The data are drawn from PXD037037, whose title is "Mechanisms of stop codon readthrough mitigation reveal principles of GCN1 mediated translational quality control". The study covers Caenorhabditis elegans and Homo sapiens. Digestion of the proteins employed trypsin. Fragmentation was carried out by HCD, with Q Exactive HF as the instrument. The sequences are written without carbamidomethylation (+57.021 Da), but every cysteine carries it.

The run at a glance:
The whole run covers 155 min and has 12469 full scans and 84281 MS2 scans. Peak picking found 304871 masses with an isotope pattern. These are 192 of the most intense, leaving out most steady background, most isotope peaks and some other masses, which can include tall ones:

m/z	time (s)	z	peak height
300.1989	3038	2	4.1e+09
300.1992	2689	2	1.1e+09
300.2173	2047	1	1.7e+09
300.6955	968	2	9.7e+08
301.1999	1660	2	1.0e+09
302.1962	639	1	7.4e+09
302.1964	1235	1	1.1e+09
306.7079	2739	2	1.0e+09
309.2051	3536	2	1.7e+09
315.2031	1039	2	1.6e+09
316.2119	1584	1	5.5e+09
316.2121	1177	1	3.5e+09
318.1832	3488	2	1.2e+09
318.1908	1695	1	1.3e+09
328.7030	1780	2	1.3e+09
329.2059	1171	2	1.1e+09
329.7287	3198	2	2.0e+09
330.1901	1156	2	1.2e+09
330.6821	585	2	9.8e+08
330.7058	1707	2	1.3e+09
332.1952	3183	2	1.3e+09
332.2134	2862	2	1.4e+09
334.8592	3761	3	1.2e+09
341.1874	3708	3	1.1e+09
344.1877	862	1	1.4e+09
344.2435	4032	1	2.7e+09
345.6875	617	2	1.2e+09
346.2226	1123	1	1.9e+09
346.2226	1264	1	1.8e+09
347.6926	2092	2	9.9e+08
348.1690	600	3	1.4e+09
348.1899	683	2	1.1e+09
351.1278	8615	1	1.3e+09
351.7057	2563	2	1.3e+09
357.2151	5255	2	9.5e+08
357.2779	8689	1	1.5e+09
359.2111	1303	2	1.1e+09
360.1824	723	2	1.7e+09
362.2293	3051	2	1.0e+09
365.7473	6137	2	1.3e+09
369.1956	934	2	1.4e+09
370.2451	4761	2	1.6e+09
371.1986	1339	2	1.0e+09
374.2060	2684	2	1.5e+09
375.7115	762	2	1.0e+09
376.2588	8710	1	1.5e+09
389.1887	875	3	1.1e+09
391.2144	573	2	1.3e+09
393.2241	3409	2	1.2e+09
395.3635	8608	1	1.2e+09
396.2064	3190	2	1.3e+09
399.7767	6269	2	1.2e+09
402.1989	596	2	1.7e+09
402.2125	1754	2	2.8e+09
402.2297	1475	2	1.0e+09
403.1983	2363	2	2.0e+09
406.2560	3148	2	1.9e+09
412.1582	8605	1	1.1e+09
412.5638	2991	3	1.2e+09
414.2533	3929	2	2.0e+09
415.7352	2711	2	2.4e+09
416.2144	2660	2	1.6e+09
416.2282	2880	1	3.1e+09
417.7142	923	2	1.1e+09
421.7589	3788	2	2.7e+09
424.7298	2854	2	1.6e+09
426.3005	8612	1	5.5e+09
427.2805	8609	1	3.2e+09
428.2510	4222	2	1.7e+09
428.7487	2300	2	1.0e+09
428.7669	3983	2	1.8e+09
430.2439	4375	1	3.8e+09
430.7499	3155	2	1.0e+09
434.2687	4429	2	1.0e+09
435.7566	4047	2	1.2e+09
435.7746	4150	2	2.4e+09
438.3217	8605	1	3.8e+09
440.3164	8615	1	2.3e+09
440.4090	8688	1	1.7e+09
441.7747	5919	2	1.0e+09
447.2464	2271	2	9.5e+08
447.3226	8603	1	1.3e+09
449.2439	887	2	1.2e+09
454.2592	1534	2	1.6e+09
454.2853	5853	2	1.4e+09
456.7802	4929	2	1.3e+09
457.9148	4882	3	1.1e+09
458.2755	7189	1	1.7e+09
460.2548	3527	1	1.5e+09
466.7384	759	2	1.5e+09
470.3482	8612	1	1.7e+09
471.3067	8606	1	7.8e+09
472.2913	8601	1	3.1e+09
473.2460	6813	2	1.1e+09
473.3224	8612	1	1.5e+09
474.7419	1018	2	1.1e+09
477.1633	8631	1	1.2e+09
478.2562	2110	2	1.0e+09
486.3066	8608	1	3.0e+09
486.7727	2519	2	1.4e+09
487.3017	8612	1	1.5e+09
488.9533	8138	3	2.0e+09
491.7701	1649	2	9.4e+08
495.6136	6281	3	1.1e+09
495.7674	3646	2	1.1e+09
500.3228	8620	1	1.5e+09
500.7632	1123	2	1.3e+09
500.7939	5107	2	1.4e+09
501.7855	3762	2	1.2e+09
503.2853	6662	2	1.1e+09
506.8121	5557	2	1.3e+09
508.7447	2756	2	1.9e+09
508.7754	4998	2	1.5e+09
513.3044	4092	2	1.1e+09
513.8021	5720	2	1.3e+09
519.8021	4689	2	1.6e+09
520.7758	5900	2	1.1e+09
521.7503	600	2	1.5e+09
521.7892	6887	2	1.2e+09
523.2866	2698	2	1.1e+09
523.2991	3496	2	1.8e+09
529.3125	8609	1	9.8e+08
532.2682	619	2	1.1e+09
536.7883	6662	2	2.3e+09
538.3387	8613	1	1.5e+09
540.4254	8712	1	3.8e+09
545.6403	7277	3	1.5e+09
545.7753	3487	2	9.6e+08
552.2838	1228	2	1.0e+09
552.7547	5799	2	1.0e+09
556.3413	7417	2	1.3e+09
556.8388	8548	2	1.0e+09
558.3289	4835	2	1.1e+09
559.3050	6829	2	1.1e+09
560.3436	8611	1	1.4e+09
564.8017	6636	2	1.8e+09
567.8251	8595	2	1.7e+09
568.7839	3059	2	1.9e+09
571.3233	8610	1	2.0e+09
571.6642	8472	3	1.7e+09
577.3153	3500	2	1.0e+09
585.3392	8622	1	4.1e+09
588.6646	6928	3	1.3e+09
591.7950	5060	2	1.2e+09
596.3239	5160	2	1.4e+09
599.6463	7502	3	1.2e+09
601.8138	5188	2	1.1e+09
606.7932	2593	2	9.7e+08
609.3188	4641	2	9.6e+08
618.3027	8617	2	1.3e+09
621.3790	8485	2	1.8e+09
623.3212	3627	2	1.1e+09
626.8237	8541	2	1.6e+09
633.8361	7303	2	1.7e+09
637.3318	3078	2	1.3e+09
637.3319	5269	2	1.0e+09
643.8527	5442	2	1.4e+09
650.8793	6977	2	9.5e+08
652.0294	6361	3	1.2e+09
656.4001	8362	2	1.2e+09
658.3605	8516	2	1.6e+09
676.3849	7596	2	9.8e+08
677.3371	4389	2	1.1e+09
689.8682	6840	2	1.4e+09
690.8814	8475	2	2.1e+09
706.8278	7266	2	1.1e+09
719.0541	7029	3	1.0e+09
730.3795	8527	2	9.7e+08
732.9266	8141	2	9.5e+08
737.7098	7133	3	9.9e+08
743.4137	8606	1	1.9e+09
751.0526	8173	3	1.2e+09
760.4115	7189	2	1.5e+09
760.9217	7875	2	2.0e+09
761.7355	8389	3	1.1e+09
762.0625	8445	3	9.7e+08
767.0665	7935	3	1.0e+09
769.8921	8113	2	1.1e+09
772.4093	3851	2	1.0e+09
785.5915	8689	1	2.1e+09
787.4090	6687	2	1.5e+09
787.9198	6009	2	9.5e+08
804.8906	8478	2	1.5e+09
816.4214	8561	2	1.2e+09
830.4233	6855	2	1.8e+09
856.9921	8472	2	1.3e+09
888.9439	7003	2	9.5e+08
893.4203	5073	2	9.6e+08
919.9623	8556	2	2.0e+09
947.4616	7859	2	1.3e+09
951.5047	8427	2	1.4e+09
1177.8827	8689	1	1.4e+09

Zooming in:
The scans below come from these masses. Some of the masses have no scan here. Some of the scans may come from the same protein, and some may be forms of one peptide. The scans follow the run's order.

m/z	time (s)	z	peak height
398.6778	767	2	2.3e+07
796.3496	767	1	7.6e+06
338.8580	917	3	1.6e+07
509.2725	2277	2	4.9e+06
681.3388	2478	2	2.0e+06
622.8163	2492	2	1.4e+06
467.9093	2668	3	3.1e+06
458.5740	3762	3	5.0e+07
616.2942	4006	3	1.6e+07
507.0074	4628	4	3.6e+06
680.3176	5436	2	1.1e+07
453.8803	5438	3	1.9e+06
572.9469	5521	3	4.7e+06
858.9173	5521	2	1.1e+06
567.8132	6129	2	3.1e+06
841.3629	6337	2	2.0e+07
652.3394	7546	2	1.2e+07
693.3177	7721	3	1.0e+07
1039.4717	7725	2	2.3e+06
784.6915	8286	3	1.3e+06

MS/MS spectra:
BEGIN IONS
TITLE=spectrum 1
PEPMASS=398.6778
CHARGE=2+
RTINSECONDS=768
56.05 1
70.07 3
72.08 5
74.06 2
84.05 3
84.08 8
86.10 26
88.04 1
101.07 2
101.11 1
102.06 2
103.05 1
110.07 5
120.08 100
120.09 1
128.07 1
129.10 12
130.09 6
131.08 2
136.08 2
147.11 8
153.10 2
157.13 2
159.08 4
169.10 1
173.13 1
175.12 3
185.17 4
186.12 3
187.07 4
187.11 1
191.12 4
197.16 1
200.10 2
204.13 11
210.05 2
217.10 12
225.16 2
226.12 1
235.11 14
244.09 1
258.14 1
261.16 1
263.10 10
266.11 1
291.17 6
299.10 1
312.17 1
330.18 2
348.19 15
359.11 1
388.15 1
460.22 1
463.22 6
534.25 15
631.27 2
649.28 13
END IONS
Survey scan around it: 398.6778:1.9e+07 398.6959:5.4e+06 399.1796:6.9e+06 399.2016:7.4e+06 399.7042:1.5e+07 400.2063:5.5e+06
Peaks accounted for: 147.11 y1 +K | 204.13 y2 +G | 291.17 y3 +S | 348.19 y4 +G | 463.22 y5 +D | 534.25 y6 +A | 649.28 y7 +D | 263.10 b2 +FD | 129.10 y1-H2O | 130.09 y1-NH3 | 186.12 y2-H2O | 187.11 y2-NH3 | 330.18 y4-H2O | 631.27 y7-H2O | 235.11 a2 | 159.08 DA-CO internal | 187.07 DA internal | 244.09 ADG internal | 84.08 imm K-NH3 | 88.04 imm D | 101.11 imm K | 120.08 imm F
Shortlist:
  FDADGSGK [99%]
From: EF-hand domain-containing protein (pat-10, G5EF37)

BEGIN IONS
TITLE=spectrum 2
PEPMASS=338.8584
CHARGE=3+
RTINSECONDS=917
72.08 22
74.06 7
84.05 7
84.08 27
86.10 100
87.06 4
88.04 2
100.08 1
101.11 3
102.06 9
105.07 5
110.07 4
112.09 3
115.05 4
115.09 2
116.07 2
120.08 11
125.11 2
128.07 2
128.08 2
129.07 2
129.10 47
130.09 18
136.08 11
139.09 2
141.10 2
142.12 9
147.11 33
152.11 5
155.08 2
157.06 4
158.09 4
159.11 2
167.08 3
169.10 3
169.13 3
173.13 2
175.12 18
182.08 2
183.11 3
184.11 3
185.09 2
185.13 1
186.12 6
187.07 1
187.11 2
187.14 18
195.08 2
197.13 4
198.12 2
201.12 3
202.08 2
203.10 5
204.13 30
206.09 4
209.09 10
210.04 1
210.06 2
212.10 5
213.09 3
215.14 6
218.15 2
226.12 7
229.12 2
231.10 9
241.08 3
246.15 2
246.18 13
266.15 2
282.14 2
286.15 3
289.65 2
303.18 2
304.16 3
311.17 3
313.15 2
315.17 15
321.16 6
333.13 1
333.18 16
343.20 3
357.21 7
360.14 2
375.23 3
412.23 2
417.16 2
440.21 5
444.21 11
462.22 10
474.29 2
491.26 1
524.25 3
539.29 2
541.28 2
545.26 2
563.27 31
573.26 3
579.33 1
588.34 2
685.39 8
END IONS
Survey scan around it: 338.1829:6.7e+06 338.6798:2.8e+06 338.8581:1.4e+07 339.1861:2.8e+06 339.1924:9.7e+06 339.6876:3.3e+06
Peaks accounted for: 147.11 y1 +K | 74.06 y1(2+) | 246.18 y2 +V | 375.23 y3 +E | 474.29 y4 +V | 588.34 y5 +N | 685.39 y6 +P | 343.20 y6(2+) | 202.08 b2 +SN | 541.28 b5 +KPN | 129.10 y1-H2O | 130.09 y1-NH3 | 357.21 y3-H2O | 286.15 y5-NH3(2+) | 313.15 b3-NH3 | 524.25 b5-NH3 | 333.18 precursor-NH3(3+) | 311.17 PNV internal | 539.29 PNVEV internal | 72.08 imm V | 84.05 imm E-H2O | 84.08 imm K-NH3 | 87.06 imm N | 101.11 imm K | 102.06 imm E
Shortlist:
  SNKPNVEVK [99%]
From: Endoplasmic reticulum chaperone BiP homolog (hsp-4, P20163)

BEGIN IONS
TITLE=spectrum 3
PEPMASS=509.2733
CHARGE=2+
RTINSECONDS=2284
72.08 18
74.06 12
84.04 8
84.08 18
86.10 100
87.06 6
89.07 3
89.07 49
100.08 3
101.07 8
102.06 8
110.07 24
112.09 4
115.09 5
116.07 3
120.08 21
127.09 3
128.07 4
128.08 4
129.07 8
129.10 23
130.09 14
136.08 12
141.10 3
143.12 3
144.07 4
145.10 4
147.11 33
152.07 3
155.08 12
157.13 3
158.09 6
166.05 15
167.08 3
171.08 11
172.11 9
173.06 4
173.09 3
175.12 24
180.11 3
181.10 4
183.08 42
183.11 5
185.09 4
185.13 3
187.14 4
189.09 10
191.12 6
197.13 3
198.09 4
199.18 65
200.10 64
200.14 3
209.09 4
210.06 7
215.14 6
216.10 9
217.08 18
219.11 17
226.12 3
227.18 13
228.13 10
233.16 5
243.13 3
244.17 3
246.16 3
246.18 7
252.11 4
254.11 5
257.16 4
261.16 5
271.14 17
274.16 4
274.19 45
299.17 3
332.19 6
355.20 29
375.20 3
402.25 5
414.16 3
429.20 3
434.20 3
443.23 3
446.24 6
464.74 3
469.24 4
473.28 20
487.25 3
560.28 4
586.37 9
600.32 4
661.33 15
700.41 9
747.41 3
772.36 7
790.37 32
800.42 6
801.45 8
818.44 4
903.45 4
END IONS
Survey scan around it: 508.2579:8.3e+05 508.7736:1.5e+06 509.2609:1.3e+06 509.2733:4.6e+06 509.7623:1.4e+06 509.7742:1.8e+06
Peaks accounted for: 175.12 y1 +R | 274.19 y2 +V | 402.25 y3 +Q | 473.28 y4 +A | 586.37 y5 +I | 700.41 y6 +N | 217.08 b2 +TD | 158.09 y1-NH3 | 257.16 y2-NH3 | 414.16 b4-H2O | 74.06 a1 | 189.09 a2 | 299.17 NIA internal | 72.08 imm V | 84.04 imm Q-NH3 | 86.10 imm L/I | 87.06 imm N | 101.07 imm Q | 112.09 imm R-NH3
Shortlist:
  TDTNIAQVR [95%]
From: LysM domain-containing protein (lmd-1, A5JYU6)
Looks chimeric with: LIETNGDVR (2+, m/z 508.77): 227.18 b2 | 446.24 y4 | 560.28 y5 | 661.33 y6 | 790.37 y7 | 903.45 y8

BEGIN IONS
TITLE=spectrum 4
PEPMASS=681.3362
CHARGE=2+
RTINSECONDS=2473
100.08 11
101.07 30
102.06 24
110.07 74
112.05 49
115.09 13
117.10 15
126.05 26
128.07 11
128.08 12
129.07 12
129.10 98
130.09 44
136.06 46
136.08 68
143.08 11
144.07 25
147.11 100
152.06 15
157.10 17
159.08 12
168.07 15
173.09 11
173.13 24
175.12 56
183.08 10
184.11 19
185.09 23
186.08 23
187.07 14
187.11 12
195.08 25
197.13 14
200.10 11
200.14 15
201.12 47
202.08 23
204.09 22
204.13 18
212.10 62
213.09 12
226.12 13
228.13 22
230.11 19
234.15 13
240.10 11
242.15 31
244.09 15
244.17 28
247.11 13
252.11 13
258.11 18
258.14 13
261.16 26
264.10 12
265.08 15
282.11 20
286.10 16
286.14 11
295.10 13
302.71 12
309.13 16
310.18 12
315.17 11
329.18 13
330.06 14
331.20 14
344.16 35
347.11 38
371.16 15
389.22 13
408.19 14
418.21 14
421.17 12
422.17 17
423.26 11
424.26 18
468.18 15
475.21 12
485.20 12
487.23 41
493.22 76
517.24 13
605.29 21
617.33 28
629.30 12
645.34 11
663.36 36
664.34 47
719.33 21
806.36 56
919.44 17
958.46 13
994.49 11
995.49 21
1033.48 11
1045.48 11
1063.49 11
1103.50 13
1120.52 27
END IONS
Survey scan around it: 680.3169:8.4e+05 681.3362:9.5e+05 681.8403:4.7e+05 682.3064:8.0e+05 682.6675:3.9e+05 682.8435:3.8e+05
Peaks accounted for: 147.11 y1 +K | 261.16 y2 +N | 389.22 y3 +Q | 605.29 y5 +SE | 719.33 y6 +N | 806.36 y7 +S | 919.44 y8 +L | 1033.48 y9 +N | 1120.52 y10 +S | 129.07 b2 +GA | 242.15 b3 +L | 329.18 b4 +S | 129.10 y1-H2O | 130.09 y1-NH3 | 1103.50 y10-NH3 | 101.07 a2 | 102.06 imm E
Shortlist:
  GALSNLSNSEQNK [99%]
From: BTB domain-containing protein (pei-1, Q19838)

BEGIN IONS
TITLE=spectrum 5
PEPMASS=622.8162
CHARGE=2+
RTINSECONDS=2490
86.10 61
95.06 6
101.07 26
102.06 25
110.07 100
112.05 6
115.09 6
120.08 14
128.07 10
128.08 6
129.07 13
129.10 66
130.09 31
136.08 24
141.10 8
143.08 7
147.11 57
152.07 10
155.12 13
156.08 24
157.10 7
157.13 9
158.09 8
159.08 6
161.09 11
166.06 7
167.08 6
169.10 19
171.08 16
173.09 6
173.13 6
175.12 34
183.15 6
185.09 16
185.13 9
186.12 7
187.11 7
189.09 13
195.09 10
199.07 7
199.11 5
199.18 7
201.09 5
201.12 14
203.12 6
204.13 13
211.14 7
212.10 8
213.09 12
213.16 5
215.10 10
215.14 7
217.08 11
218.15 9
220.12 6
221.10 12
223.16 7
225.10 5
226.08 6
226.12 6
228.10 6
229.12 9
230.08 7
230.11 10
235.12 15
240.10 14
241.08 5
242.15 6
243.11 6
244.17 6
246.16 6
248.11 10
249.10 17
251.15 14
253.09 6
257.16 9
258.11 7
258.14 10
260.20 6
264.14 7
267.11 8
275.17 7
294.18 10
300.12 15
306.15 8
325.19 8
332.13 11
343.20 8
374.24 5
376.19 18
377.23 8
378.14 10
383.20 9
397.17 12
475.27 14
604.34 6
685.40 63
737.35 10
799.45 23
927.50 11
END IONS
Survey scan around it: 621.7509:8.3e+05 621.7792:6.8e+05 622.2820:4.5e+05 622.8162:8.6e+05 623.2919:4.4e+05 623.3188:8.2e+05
Peaks accounted for: 175.12 y1 +R | 376.19 y3 +NS | 475.27 y4 +V | 685.40 y6 +PL | 343.20 y6(2+) | 799.45 y7 +N | 927.50 y8 +Q | 189.09 b2 +TS | 158.09 y1-NH3 | 171.08 b2-H2O | 300.12 b3-H2O | 161.09 a2 | 325.19 NPL internal | 86.10 imm L/I | 101.07 imm Q | 102.06 imm E
Shortlist:
  TSEQNPLVNSR [99%]
From: Probable tubulin polyglutamylase ttll-15 (ttll-15, Q21279)

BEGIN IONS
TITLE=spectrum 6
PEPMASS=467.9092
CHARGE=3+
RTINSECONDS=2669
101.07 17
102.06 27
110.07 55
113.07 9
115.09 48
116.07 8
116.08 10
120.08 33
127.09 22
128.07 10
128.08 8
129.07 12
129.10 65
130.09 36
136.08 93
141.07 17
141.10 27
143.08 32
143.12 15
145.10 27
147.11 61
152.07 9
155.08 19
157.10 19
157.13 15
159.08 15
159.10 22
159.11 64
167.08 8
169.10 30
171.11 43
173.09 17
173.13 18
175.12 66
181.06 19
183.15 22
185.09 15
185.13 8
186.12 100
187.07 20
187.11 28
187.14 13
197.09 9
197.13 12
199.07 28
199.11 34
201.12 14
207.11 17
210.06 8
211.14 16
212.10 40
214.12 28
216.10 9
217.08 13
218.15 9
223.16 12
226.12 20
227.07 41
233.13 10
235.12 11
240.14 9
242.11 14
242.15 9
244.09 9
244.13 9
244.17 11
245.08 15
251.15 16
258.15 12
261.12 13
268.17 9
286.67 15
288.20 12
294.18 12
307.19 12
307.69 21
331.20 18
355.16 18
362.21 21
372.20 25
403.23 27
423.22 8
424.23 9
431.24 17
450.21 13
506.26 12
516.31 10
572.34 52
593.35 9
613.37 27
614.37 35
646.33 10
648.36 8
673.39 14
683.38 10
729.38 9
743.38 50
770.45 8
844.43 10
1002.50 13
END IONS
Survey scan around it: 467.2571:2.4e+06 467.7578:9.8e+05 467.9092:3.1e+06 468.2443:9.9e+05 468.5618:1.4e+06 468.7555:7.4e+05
Peaks accounted for: 147.11 y1 +K | 294.18 y2 +F | 431.24 y3 +H | 646.33 y5 +SQ | 743.38 y6 +P | 372.20 y6(2+) | 844.43 y7 +T | 1002.50 y9 +GT | 214.12 b2 +NV | 129.10 y1-H2O | 130.09 y1-NH3 | 197.09 b2-NH3 | 186.12 a2 | 226.12 SVG-H2O internal | 240.14 VGT-H2O internal | 244.13 SVG internal | 258.15 VGT internal | 450.21 PSQH internal | 101.07 imm Q | 110.07 imm H | 120.08 imm F
Shortlist:
  NVSVGTTPSQHFK [99%]
From: Oxysterol-binding protein (obr-4, O01686)

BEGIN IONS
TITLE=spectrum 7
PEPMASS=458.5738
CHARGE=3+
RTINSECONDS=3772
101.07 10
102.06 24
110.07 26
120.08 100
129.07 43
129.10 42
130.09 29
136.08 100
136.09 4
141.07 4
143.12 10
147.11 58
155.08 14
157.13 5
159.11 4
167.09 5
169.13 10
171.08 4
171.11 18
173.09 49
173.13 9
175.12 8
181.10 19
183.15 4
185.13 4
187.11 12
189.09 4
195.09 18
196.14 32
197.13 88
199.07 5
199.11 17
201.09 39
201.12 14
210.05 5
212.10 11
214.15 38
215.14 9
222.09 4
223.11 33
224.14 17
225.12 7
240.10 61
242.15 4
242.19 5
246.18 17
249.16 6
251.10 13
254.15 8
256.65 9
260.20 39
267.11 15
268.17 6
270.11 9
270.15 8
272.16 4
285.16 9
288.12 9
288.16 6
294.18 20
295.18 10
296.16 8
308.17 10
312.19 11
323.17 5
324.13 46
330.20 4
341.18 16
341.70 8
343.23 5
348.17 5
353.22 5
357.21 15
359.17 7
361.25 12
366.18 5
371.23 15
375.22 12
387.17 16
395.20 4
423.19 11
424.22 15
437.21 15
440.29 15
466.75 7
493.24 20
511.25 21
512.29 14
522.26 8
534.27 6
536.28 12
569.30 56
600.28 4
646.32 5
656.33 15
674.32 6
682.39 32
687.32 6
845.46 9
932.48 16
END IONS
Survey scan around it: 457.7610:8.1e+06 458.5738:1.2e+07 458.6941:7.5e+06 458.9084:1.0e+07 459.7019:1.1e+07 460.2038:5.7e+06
Peaks accounted for: 147.11 y1 +K | 246.18 y2 +V | 375.22 y3 +E | 512.29 y4 +H | 256.65 y4(2+) | 569.30 y5 +G | 285.16 y5(2+) | 682.39 y6 +L | 341.70 y6(2+) | 845.46 y7 +Y | 932.48 y8 +S | 466.75 y8(2+) | 242.15 b2 +QI | 129.10 y1-H2O | 130.09 y1-NH3 | 357.21 y3-H2O | 522.26 y9-H2O(2+) | 224.14 b2-H2O | 225.12 b2-NH3 | 295.18 b3-H2O | 296.16 b3-NH3 | 424.22 b4-H2O | 511.25 b5-H2O | 674.32 b6-H2O | 101.07 a1 | 214.15 a2 | 270.11 AES-H2O internal | 288.12 AES internal | 308.17 LGH internal | 324.13 GHE internal | 348.17 HEV-H2O internal | 366.18 HEV internal | 437.21 LGHE internal | 102.06 imm E | 110.07 imm H | 136.08 imm Y
Shortlist:
  QIAESYLGHEVK [99%]
From: Endoplasmic reticulum chaperone BiP homolog (hsp-4, P20163)

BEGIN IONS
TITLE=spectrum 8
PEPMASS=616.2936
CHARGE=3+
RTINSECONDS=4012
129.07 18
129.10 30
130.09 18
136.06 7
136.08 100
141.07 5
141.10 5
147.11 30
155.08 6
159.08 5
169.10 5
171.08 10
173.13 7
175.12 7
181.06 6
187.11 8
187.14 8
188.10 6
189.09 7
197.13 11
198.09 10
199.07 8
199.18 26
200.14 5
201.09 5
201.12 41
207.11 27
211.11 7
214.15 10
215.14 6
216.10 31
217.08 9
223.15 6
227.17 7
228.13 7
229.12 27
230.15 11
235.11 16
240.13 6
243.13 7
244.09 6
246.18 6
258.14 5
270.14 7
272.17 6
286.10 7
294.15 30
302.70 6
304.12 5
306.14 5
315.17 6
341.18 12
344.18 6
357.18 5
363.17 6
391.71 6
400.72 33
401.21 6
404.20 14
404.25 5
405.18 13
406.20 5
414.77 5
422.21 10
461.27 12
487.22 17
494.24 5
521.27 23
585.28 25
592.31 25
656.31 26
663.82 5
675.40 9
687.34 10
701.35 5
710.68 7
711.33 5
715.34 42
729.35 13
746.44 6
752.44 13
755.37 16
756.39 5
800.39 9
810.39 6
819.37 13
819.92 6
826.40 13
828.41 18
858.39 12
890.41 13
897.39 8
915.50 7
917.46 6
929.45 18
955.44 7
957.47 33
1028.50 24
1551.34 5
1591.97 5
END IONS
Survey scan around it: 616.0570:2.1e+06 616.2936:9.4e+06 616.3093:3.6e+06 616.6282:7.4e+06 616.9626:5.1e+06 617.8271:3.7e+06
Peaks accounted for: 147.11 y1 +K | 294.15 y2 +M[+15.9949] | 422.21 y3 +Q | 585.28 y4 +Y | 656.31 y5 +A | 819.37 y6 +Y | 890.41 y7 +A | 229.12 b2 +VE | 715.34 b6 | 828.41 b7 +L | 957.47 b8 +E | 1028.50 b9 +A | 129.10 y1-H2O | 130.09 y1-NH3 | 230.15 y2-CH4SO | 404.20 y3-H2O | 405.18 y3-NH3 | 521.27 y4-CH4SO | 592.31 y5-CH4SO | 755.37 y6-CH4SO | 211.11 b2-H2O | 406.20 b7-NH3(2+) | 201.12 a2 | 687.34 a6 | 306.14 AYA internal | 357.18 NEL internal | 363.17 AYQ internal | 487.22 ESRN internal | 136.08 imm Y
Shortlist:
  VESRNELEAYAYQM[+15.9949]K [99%]
From: Endoplasmic reticulum chaperone BiP homolog (hsp-4, P20163)

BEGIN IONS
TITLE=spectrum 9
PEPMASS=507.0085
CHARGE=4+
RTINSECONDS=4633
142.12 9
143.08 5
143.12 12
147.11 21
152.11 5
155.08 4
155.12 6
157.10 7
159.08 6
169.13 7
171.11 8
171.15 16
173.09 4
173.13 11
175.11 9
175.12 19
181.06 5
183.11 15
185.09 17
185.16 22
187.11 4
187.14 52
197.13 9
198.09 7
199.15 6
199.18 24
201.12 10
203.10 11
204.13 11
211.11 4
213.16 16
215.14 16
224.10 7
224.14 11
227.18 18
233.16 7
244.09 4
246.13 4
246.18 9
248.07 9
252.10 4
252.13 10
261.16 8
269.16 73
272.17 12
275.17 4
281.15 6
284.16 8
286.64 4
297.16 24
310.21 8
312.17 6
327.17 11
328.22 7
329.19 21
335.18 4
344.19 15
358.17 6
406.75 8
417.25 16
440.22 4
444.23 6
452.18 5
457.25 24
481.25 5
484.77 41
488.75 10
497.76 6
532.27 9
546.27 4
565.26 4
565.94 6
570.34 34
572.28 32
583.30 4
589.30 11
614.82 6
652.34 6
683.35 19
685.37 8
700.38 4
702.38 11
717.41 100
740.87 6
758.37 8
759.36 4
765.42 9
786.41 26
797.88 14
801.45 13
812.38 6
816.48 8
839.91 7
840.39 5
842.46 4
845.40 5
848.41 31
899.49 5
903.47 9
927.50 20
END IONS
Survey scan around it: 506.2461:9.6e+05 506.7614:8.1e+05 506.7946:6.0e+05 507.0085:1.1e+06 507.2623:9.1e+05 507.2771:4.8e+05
Peaks accounted for: 175.12 y1 +R | 417.25 y3 +IE | 532.27 y4 +D | 758.37 y6 +PE | 845.40 y7 +S | 614.82 y10(2+) +NRL | 683.35 y11(2+) +H | 740.87 y12(2+) +D | 797.88 y13(2+) +N | 848.41 y14(2+) +T | 565.94 y14(3+) | 215.14 b2 +LT | 328.22 b3 +I | 197.13 b2-H2O | 310.21 b3-H2O | 187.14 a2
Shortlist:
  LTITNDHNRLSPEDIER with an M+2 precursor [55%]
  LTITN[+0.9840]DHNRLSPEDIER with an M+1 precursor [30%]
The 1 Da shift has two readings: isotope or deamidation.
From: Endoplasmic reticulum chaperone BiP homolog (hsp-4, P20163)

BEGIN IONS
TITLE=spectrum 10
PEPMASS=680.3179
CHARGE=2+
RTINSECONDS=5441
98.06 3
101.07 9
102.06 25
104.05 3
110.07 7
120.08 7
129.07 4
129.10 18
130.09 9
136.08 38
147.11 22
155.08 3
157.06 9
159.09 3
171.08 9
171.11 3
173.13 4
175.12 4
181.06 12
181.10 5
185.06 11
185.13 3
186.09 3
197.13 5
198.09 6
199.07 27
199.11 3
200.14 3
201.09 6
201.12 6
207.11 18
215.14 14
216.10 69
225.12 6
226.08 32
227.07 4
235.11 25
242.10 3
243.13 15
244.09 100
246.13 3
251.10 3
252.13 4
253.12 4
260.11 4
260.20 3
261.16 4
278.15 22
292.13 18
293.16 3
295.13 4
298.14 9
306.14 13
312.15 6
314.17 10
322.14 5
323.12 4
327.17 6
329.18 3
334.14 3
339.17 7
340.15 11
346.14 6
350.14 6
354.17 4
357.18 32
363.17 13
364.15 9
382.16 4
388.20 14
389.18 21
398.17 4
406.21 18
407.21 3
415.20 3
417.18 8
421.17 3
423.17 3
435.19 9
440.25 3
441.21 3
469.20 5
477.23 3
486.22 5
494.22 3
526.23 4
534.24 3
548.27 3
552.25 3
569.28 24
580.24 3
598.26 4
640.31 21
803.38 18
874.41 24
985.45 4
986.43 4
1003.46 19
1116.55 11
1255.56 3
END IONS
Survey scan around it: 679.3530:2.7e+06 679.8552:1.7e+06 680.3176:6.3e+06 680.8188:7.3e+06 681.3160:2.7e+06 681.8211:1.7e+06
Peaks accounted for: 147.11 y1 +K | 278.15 y2 +M | 406.21 y3 +Q | 569.28 y4 +Y | 640.31 y5 +A | 803.38 y6 +Y | 874.41 y7 +A | 1003.46 y8 +E | 1116.55 y9 +L | 244.09 b2 +NE | 357.18 b3 +L | 486.22 b4 +E | 129.10 y1-H2O | 130.09 y1-NH3 | 388.20 y3-H2O | 389.18 y3-NH3 | 552.25 y4-NH3 | 985.45 y8-H2O | 986.43 y8-NH3 | 226.08 b2-H2O | 227.07 b2-NH3 | 339.17 b3-H2O | 340.15 b3-NH3 | 216.10 a2 | 329.18 a3 | 201.09 EA internal | 207.11 AY-CO internal | 215.14 EL-CO internal | 225.12 EL-H2O internal | 235.11 AY internal | 243.13 EL internal | 260.11 QM internal | 292.13 YQ internal | 306.14 AYA internal | 314.17 LEA internal | 346.14 EAY-H2O internal | 363.17 AYQ internal | 364.15 EAY internal | 398.17 YAY internal | 423.17 YQM internal | 435.19 EAYA internal | 477.23 LEAY internal | 526.23 YAYQ internal | 101.07 imm Q | 102.06 imm E | 104.05 imm M | 136.08 imm Y
Shortlist:
  NELEAYAYQMK [99%]
From: Endoplasmic reticulum chaperone BiP homolog (hsp-4, P20163)

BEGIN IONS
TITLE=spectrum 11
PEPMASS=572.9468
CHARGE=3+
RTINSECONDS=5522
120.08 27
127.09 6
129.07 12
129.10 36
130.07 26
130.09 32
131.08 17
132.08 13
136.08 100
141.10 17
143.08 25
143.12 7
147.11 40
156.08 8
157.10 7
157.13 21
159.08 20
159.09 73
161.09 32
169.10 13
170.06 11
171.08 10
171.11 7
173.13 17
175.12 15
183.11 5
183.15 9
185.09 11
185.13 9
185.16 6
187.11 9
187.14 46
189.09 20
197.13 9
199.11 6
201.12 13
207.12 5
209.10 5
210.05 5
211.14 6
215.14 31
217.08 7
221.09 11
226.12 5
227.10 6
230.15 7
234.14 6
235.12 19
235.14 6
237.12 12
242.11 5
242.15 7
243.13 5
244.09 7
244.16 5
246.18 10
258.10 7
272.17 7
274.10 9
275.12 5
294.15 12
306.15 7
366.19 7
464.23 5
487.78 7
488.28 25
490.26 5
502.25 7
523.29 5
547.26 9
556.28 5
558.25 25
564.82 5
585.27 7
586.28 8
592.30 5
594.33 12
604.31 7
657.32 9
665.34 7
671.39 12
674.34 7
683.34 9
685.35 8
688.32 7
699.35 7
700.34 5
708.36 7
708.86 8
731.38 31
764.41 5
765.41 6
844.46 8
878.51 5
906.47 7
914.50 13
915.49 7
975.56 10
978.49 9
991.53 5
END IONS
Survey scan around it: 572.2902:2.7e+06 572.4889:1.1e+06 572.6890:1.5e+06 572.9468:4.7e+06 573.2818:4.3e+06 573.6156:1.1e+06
Peaks accounted for: 147.11 y1 +K | 246.18 y2 +V | 523.29 y4 +NY | 594.33 y5 +A | 731.38 y6 +H | 366.19 y6(2+) | 844.46 y7 +I | 991.53 y8 +F | 604.31 y10(2+) +TD | 683.34 y12(2+) +GT | 189.09 b2 +ST | 129.10 y1-H2O | 130.09 y1-NH3 | 674.34 y12-H2O(2+) | 171.08 b2-H2O | 161.09 a2 | 120.08 imm F | 136.08 imm Y
Shortlist:
  STYGTTDFIHANYVK [99%]
From: Protein tyrosine phosphatase-like protein egg-3 (egg-3, Q20402)

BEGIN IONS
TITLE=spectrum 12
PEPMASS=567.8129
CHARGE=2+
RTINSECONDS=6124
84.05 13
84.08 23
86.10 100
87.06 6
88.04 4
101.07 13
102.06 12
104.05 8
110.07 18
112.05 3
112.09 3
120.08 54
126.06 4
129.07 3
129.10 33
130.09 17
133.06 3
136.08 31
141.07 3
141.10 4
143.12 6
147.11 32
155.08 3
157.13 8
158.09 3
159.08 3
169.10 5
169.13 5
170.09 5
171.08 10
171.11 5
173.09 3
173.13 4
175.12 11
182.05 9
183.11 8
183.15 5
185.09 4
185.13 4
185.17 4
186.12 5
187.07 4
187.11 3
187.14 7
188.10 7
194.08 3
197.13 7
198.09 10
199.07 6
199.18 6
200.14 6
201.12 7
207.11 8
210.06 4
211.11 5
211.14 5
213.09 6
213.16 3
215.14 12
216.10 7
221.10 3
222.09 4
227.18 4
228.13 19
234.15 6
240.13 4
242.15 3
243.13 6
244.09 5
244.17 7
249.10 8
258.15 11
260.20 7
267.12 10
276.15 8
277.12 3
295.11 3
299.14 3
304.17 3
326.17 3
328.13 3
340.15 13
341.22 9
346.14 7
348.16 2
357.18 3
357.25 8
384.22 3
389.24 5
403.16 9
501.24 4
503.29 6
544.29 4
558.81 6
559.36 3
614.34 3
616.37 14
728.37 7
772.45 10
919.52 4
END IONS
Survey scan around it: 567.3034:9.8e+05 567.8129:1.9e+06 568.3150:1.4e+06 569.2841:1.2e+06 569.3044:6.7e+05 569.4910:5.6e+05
Peaks accounted for: 147.11 y1 +K | 276.15 y2 +E | 389.24 y3 +I | 503.29 y4 +N | 616.37 y5 +L | 772.45 y7 +GV | 919.52 y8 +F | 216.10 b2 +QS | 129.10 y1-H2O | 130.09 y1-NH3 | 258.15 y2-H2O | 198.09 b2-H2O | 199.07 b2-NH3 | 346.14 b3-NH3 | 403.16 b4-NH3 | 501.24 b5-H2O | 614.34 b6-H2O | 728.37 b7-H2O | 101.07 a1 | 188.10 a2 | 558.81 precursor-H2O(2+) | 304.17 FGV internal | 341.22 LNI internal | 357.18 NIE internal | 384.22 GVLN internal | 84.05 imm E-H2O | 84.08 imm K-NH3 | 86.10 imm L/I | 87.06 imm N | 102.06 imm E | 120.08 imm F
Shortlist:
  QSFGVLNIEK [99%]
From: DsbC domain-containing protein (CELE_ZK795.2, O62520)

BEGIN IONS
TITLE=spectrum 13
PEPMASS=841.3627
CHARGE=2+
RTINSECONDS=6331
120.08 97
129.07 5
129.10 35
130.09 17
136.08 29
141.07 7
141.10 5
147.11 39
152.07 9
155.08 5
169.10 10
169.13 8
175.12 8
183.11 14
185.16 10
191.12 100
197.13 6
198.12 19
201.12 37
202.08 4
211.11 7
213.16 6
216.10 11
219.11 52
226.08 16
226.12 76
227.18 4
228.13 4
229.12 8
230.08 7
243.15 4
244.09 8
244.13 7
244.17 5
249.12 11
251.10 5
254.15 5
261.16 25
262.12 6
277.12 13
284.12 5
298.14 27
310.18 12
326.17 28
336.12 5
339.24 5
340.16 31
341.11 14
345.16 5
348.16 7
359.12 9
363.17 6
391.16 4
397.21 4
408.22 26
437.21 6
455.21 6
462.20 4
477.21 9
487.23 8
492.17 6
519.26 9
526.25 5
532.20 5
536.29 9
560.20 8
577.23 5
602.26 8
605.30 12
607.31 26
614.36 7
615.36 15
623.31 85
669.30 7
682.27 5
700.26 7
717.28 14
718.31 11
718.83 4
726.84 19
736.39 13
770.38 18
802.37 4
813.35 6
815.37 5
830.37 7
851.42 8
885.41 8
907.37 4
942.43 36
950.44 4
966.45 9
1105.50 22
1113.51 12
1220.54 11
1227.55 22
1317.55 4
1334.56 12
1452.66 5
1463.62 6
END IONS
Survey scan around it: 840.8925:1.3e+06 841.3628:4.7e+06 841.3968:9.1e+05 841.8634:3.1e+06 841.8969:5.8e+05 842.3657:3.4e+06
Peaks accounted for: 147.11 y1 +K | 261.16 y2 +N | 408.22 y3 +F | 536.29 y4 +Q | 623.31 y5 +S | 770.38 y6 +F | 885.41 y7 +D | 942.43 y8 +G | 1105.50 y9 +Y | 1220.54 y10 +D | 1334.56 y11 +N | 1463.62 y12 +E | 219.11 b2 +AF | 348.16 b3 +E | 462.20 b4 +N | 577.23 b5 +D | 129.10 y1-H2O | 130.09 y1-NH3 | 243.15 y2-H2O | 244.13 y2-NH3 | 519.26 y4-NH3 | 605.30 y5-H2O | 602.26 y10-NH3(2+) | 1317.55 y11-NH3 | 560.20 b5-NH3 | 191.12 a2 | 202.08 ND-CO internal | 216.10 SQ internal | 226.08 EN-H2O internal | 230.08 ND internal | 244.09 EN internal | 249.12 FE-CO internal | 262.12 FN internal | 277.12 FE internal | 336.12 DYG internal | 341.11 END-H2O internal | 345.16 FSQ-H2O internal | 359.12 END internal | 363.17 FSQ internal | 391.16 FEN internal | 477.21 SQFN internal | 120.08 imm F | 136.08 imm Y
Shortlist:
  AFENDYGDFSQFNK [99%]
From: Small subunit of serine palmitoyltransferase (CELE_F13H10.8, Q1ZXU7)

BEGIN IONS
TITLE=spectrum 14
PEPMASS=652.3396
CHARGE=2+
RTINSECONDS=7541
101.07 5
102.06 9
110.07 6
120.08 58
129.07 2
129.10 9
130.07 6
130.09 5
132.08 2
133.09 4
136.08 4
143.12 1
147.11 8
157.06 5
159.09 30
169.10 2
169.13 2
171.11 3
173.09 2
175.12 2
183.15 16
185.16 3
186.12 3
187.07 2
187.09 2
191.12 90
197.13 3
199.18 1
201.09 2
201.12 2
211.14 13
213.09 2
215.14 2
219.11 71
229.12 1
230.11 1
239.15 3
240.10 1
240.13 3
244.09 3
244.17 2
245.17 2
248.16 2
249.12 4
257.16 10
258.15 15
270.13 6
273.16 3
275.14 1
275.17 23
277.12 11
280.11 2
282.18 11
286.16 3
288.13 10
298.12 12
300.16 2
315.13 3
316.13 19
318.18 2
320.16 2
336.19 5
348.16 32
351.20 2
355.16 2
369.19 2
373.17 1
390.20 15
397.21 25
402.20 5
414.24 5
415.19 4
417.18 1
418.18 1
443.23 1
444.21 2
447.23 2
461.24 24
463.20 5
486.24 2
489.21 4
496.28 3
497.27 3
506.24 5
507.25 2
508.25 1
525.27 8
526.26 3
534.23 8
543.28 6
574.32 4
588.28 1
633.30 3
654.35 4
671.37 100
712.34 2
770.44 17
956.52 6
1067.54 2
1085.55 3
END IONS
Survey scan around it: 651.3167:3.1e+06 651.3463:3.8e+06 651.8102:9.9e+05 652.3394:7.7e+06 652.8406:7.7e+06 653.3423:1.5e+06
Peaks accounted for: 147.11 y1 +K | 275.17 y2 +Q | 390.20 y3 +D | 461.24 y4 +A | 574.32 y5 +I | 671.37 y6 +P | 336.19 y6(2+) | 770.44 y7 +V | 956.52 y8 +W | 1085.55 y9 +E | 219.11 b2 +AF | 348.16 b3 +E | 534.23 b4 +W | 633.30 b5 +V | 129.10 y1-H2O | 130.09 y1-NH3 | 257.16 y2-H2O | 258.15 y2-NH3 | 373.17 y3-NH3 | 443.23 y4-H2O | 444.21 y4-NH3 | 654.35 y6-NH3 | 712.34 b6-H2O | 191.12 a2 | 320.16 a3 | 506.24 a4 | 169.13 VP-CO internal | 183.15 PI-CO internal | 187.07 AD internal | 197.13 VP internal | 211.14 PI internal | 244.09 DQ internal | 249.12 FE-CO internal | 277.12 FE internal | 282.18 PIA internal | 286.16 WV internal | 288.13 EW-CO internal | 298.12 EW-H2O internal | 300.16 IAD internal | 315.13 ADQ internal | 316.13 EW internal | 397.21 PIAD internal | 463.20 FEW internal | 525.27 PIADQ internal | 101.07 imm Q | 102.06 imm E | 120.08 imm F | 159.09 imm W
Shortlist:
  AFEWVPIADQK [99%]
From: DNA-directed RNA polymerases I and III subunit RPAC1 (rpac-40, Q9UAY9)

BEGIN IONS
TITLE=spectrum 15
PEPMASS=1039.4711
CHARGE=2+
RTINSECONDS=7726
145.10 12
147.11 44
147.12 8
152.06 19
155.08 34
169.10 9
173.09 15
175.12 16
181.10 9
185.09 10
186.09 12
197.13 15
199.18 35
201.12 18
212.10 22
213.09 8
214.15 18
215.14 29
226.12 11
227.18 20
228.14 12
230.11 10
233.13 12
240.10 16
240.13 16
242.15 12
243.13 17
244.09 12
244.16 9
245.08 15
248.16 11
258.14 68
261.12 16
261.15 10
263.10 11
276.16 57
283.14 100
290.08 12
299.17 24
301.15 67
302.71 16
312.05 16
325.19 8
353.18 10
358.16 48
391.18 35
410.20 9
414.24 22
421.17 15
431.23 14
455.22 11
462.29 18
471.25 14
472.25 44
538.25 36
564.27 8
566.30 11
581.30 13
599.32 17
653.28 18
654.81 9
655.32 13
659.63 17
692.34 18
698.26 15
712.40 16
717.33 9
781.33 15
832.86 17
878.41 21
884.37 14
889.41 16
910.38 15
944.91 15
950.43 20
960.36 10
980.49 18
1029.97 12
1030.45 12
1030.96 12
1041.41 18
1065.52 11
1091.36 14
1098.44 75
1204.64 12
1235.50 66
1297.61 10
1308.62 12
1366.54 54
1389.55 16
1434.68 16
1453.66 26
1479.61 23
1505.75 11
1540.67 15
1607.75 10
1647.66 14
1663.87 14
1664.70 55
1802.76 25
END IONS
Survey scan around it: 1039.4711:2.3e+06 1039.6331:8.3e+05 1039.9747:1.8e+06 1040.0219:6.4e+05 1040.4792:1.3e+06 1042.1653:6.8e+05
Peaks accounted for: 147.11 y1 +K | 276.16 y2 +E | 391.18 y3 +D | 538.25 y4 +F | 653.28 y5 +D | 781.33 y6 +Q | 910.38 y7 +E | 1041.41 y8 +M | 1098.44 y9 +G | 1235.50 y10 +H | 1366.54 y11 +M | 1479.61 y12 +I | 1664.70 y14 +GQ | 832.86 y14(2+) | 889.41 y15(2+) +I | 173.09 b2 +AT | 301.15 b3 +Q | 414.24 b4 +I | 471.25 b5 +G | 599.32 b6 +Q | 712.40 b7 +I | 980.49 b9 +MH | 1297.61 b12 +GME | 1540.67 b14 +QD | 1802.76 b16 +FD | 258.14 y2-H2O | 1647.66 y14-NH3 | 944.91 y16-NH3(2+) | 155.08 b2-H2O | 283.14 b3-H2O | 581.30 b6-H2O | 145.10 a2 | 1030.45 precursor-H2O(2+) | 1030.96 precursor-NH3(2+) | 186.09 GQ internal | 212.10 TQ-H2O internal | 214.15 QI-CO internal | 230.11 TQ internal | 242.15 QI internal | 244.09 QD internal | 245.08 DE internal | 263.10 DF internal | 299.17 QIG internal
Shortlist:
  ATQIGQIMHGMEQDFDEK [99%]
From: EF-hand domain-containing protein (pat-10, G5EF37)

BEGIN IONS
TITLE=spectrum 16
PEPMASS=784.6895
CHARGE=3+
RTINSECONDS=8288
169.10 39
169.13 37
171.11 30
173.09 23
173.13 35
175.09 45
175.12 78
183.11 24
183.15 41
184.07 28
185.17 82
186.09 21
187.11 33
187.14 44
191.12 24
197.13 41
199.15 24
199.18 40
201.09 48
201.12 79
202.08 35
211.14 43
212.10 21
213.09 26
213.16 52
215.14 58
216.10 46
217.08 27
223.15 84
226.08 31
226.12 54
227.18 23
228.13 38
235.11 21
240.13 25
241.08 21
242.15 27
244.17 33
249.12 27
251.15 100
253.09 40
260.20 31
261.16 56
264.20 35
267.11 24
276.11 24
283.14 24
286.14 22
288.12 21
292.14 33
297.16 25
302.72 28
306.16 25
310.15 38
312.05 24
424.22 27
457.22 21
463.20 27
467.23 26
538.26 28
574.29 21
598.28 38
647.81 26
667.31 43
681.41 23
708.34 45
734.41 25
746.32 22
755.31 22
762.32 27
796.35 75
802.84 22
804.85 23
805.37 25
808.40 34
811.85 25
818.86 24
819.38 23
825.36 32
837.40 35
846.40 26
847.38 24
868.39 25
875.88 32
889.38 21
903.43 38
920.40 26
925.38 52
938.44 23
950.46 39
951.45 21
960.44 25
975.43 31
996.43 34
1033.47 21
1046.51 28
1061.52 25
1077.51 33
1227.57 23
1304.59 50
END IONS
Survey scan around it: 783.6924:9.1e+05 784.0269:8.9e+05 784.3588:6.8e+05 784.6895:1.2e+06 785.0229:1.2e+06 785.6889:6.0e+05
Peaks accounted for: 261.16 y2 +NK | 424.22 y3 +Y | 708.34 y5 +HF | 837.40 y6 +E | 950.46 y7 +L | 1227.57 y9 +NY | 251.15 b2 +HL | 467.23 b4 +SE | 538.26 b5 +A | 667.31 b6 +E | 796.35 b7 +E | 925.38 b8 +E | 463.20 b8(2+) | 996.43 b9 +A | 819.38 y6-H2O | 223.15 a2
Shortlist:
  HLSEAEEEAENYLEHFYNK [99%]
From: Anion transporter SULP-4 (sulp-4, G5EEA7)

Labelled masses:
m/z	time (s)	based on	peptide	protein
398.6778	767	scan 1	FDADGSGK	pat-10
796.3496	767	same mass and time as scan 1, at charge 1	FDADGSGK	pat-10
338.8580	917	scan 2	SNKPNVEVK	hsp-4
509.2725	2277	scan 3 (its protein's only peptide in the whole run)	TDTNIAQVR	lmd-1 (rests on one peptide)
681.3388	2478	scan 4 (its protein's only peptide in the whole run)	GALSNLSNSEQNK	pei-1 (rests on one peptide)
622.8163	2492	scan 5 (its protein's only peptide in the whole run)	TSEQNPLVNSR	ttll-15 (rests on one peptide)
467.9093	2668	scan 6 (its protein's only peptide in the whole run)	NVSVGTTPSQHFK	obr-4 (rests on one peptide)
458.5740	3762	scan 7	QIAESYLGHEVK	hsp-4
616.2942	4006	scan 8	VESRNELEAYAYQM[+15.9949]K	hsp-4
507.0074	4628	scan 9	LTITNDHNRLSPEDIER with an M+2 precursor (uncertain)	hsp-4
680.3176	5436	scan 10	NELEAYAYQMK	hsp-4
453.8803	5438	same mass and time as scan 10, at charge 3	NELEAYAYQMK	hsp-4
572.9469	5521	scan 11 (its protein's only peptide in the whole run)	STYGTTDFIHANYVK	egg-3 (rests on one peptide)
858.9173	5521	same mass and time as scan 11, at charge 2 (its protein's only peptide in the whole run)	STYGTTDFIHANYVK	egg-3 (rests on one peptide)
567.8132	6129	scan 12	QSFGVLNIEK	DsbC domain-containing protein (O62520)
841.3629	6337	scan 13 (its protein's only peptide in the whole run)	AFENDYGDFSQFNK	Small subunit of serine palmitoyltransferase (Q1ZXU7) (rests on one peptide)
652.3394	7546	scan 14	AFEWVPIADQK	rpac-40
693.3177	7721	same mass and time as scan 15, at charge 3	ATQIGQIMHGMEQDFDEK	pat-10
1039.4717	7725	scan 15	ATQIGQIMHGMEQDFDEK	pat-10
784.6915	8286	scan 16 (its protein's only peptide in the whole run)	HLSEAEEEAENYLEHFYNK	sulp-4 (rests on one peptide)

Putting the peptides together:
- Scans 1 and 15: 2 peptides of EF-hand domain-containing protein (pat-10, G5EF37). These scans cover residues 37-54 and 63-70 of its 161 residues.
- Scans 2, 7, 8, 9 and 10: 5 peptides of Endoplasmic reticulum chaperone BiP homolog (hsp-4, P20163). These scans cover residues 126-134, 157-168, 526-542 and 561-575 of its 657 residues.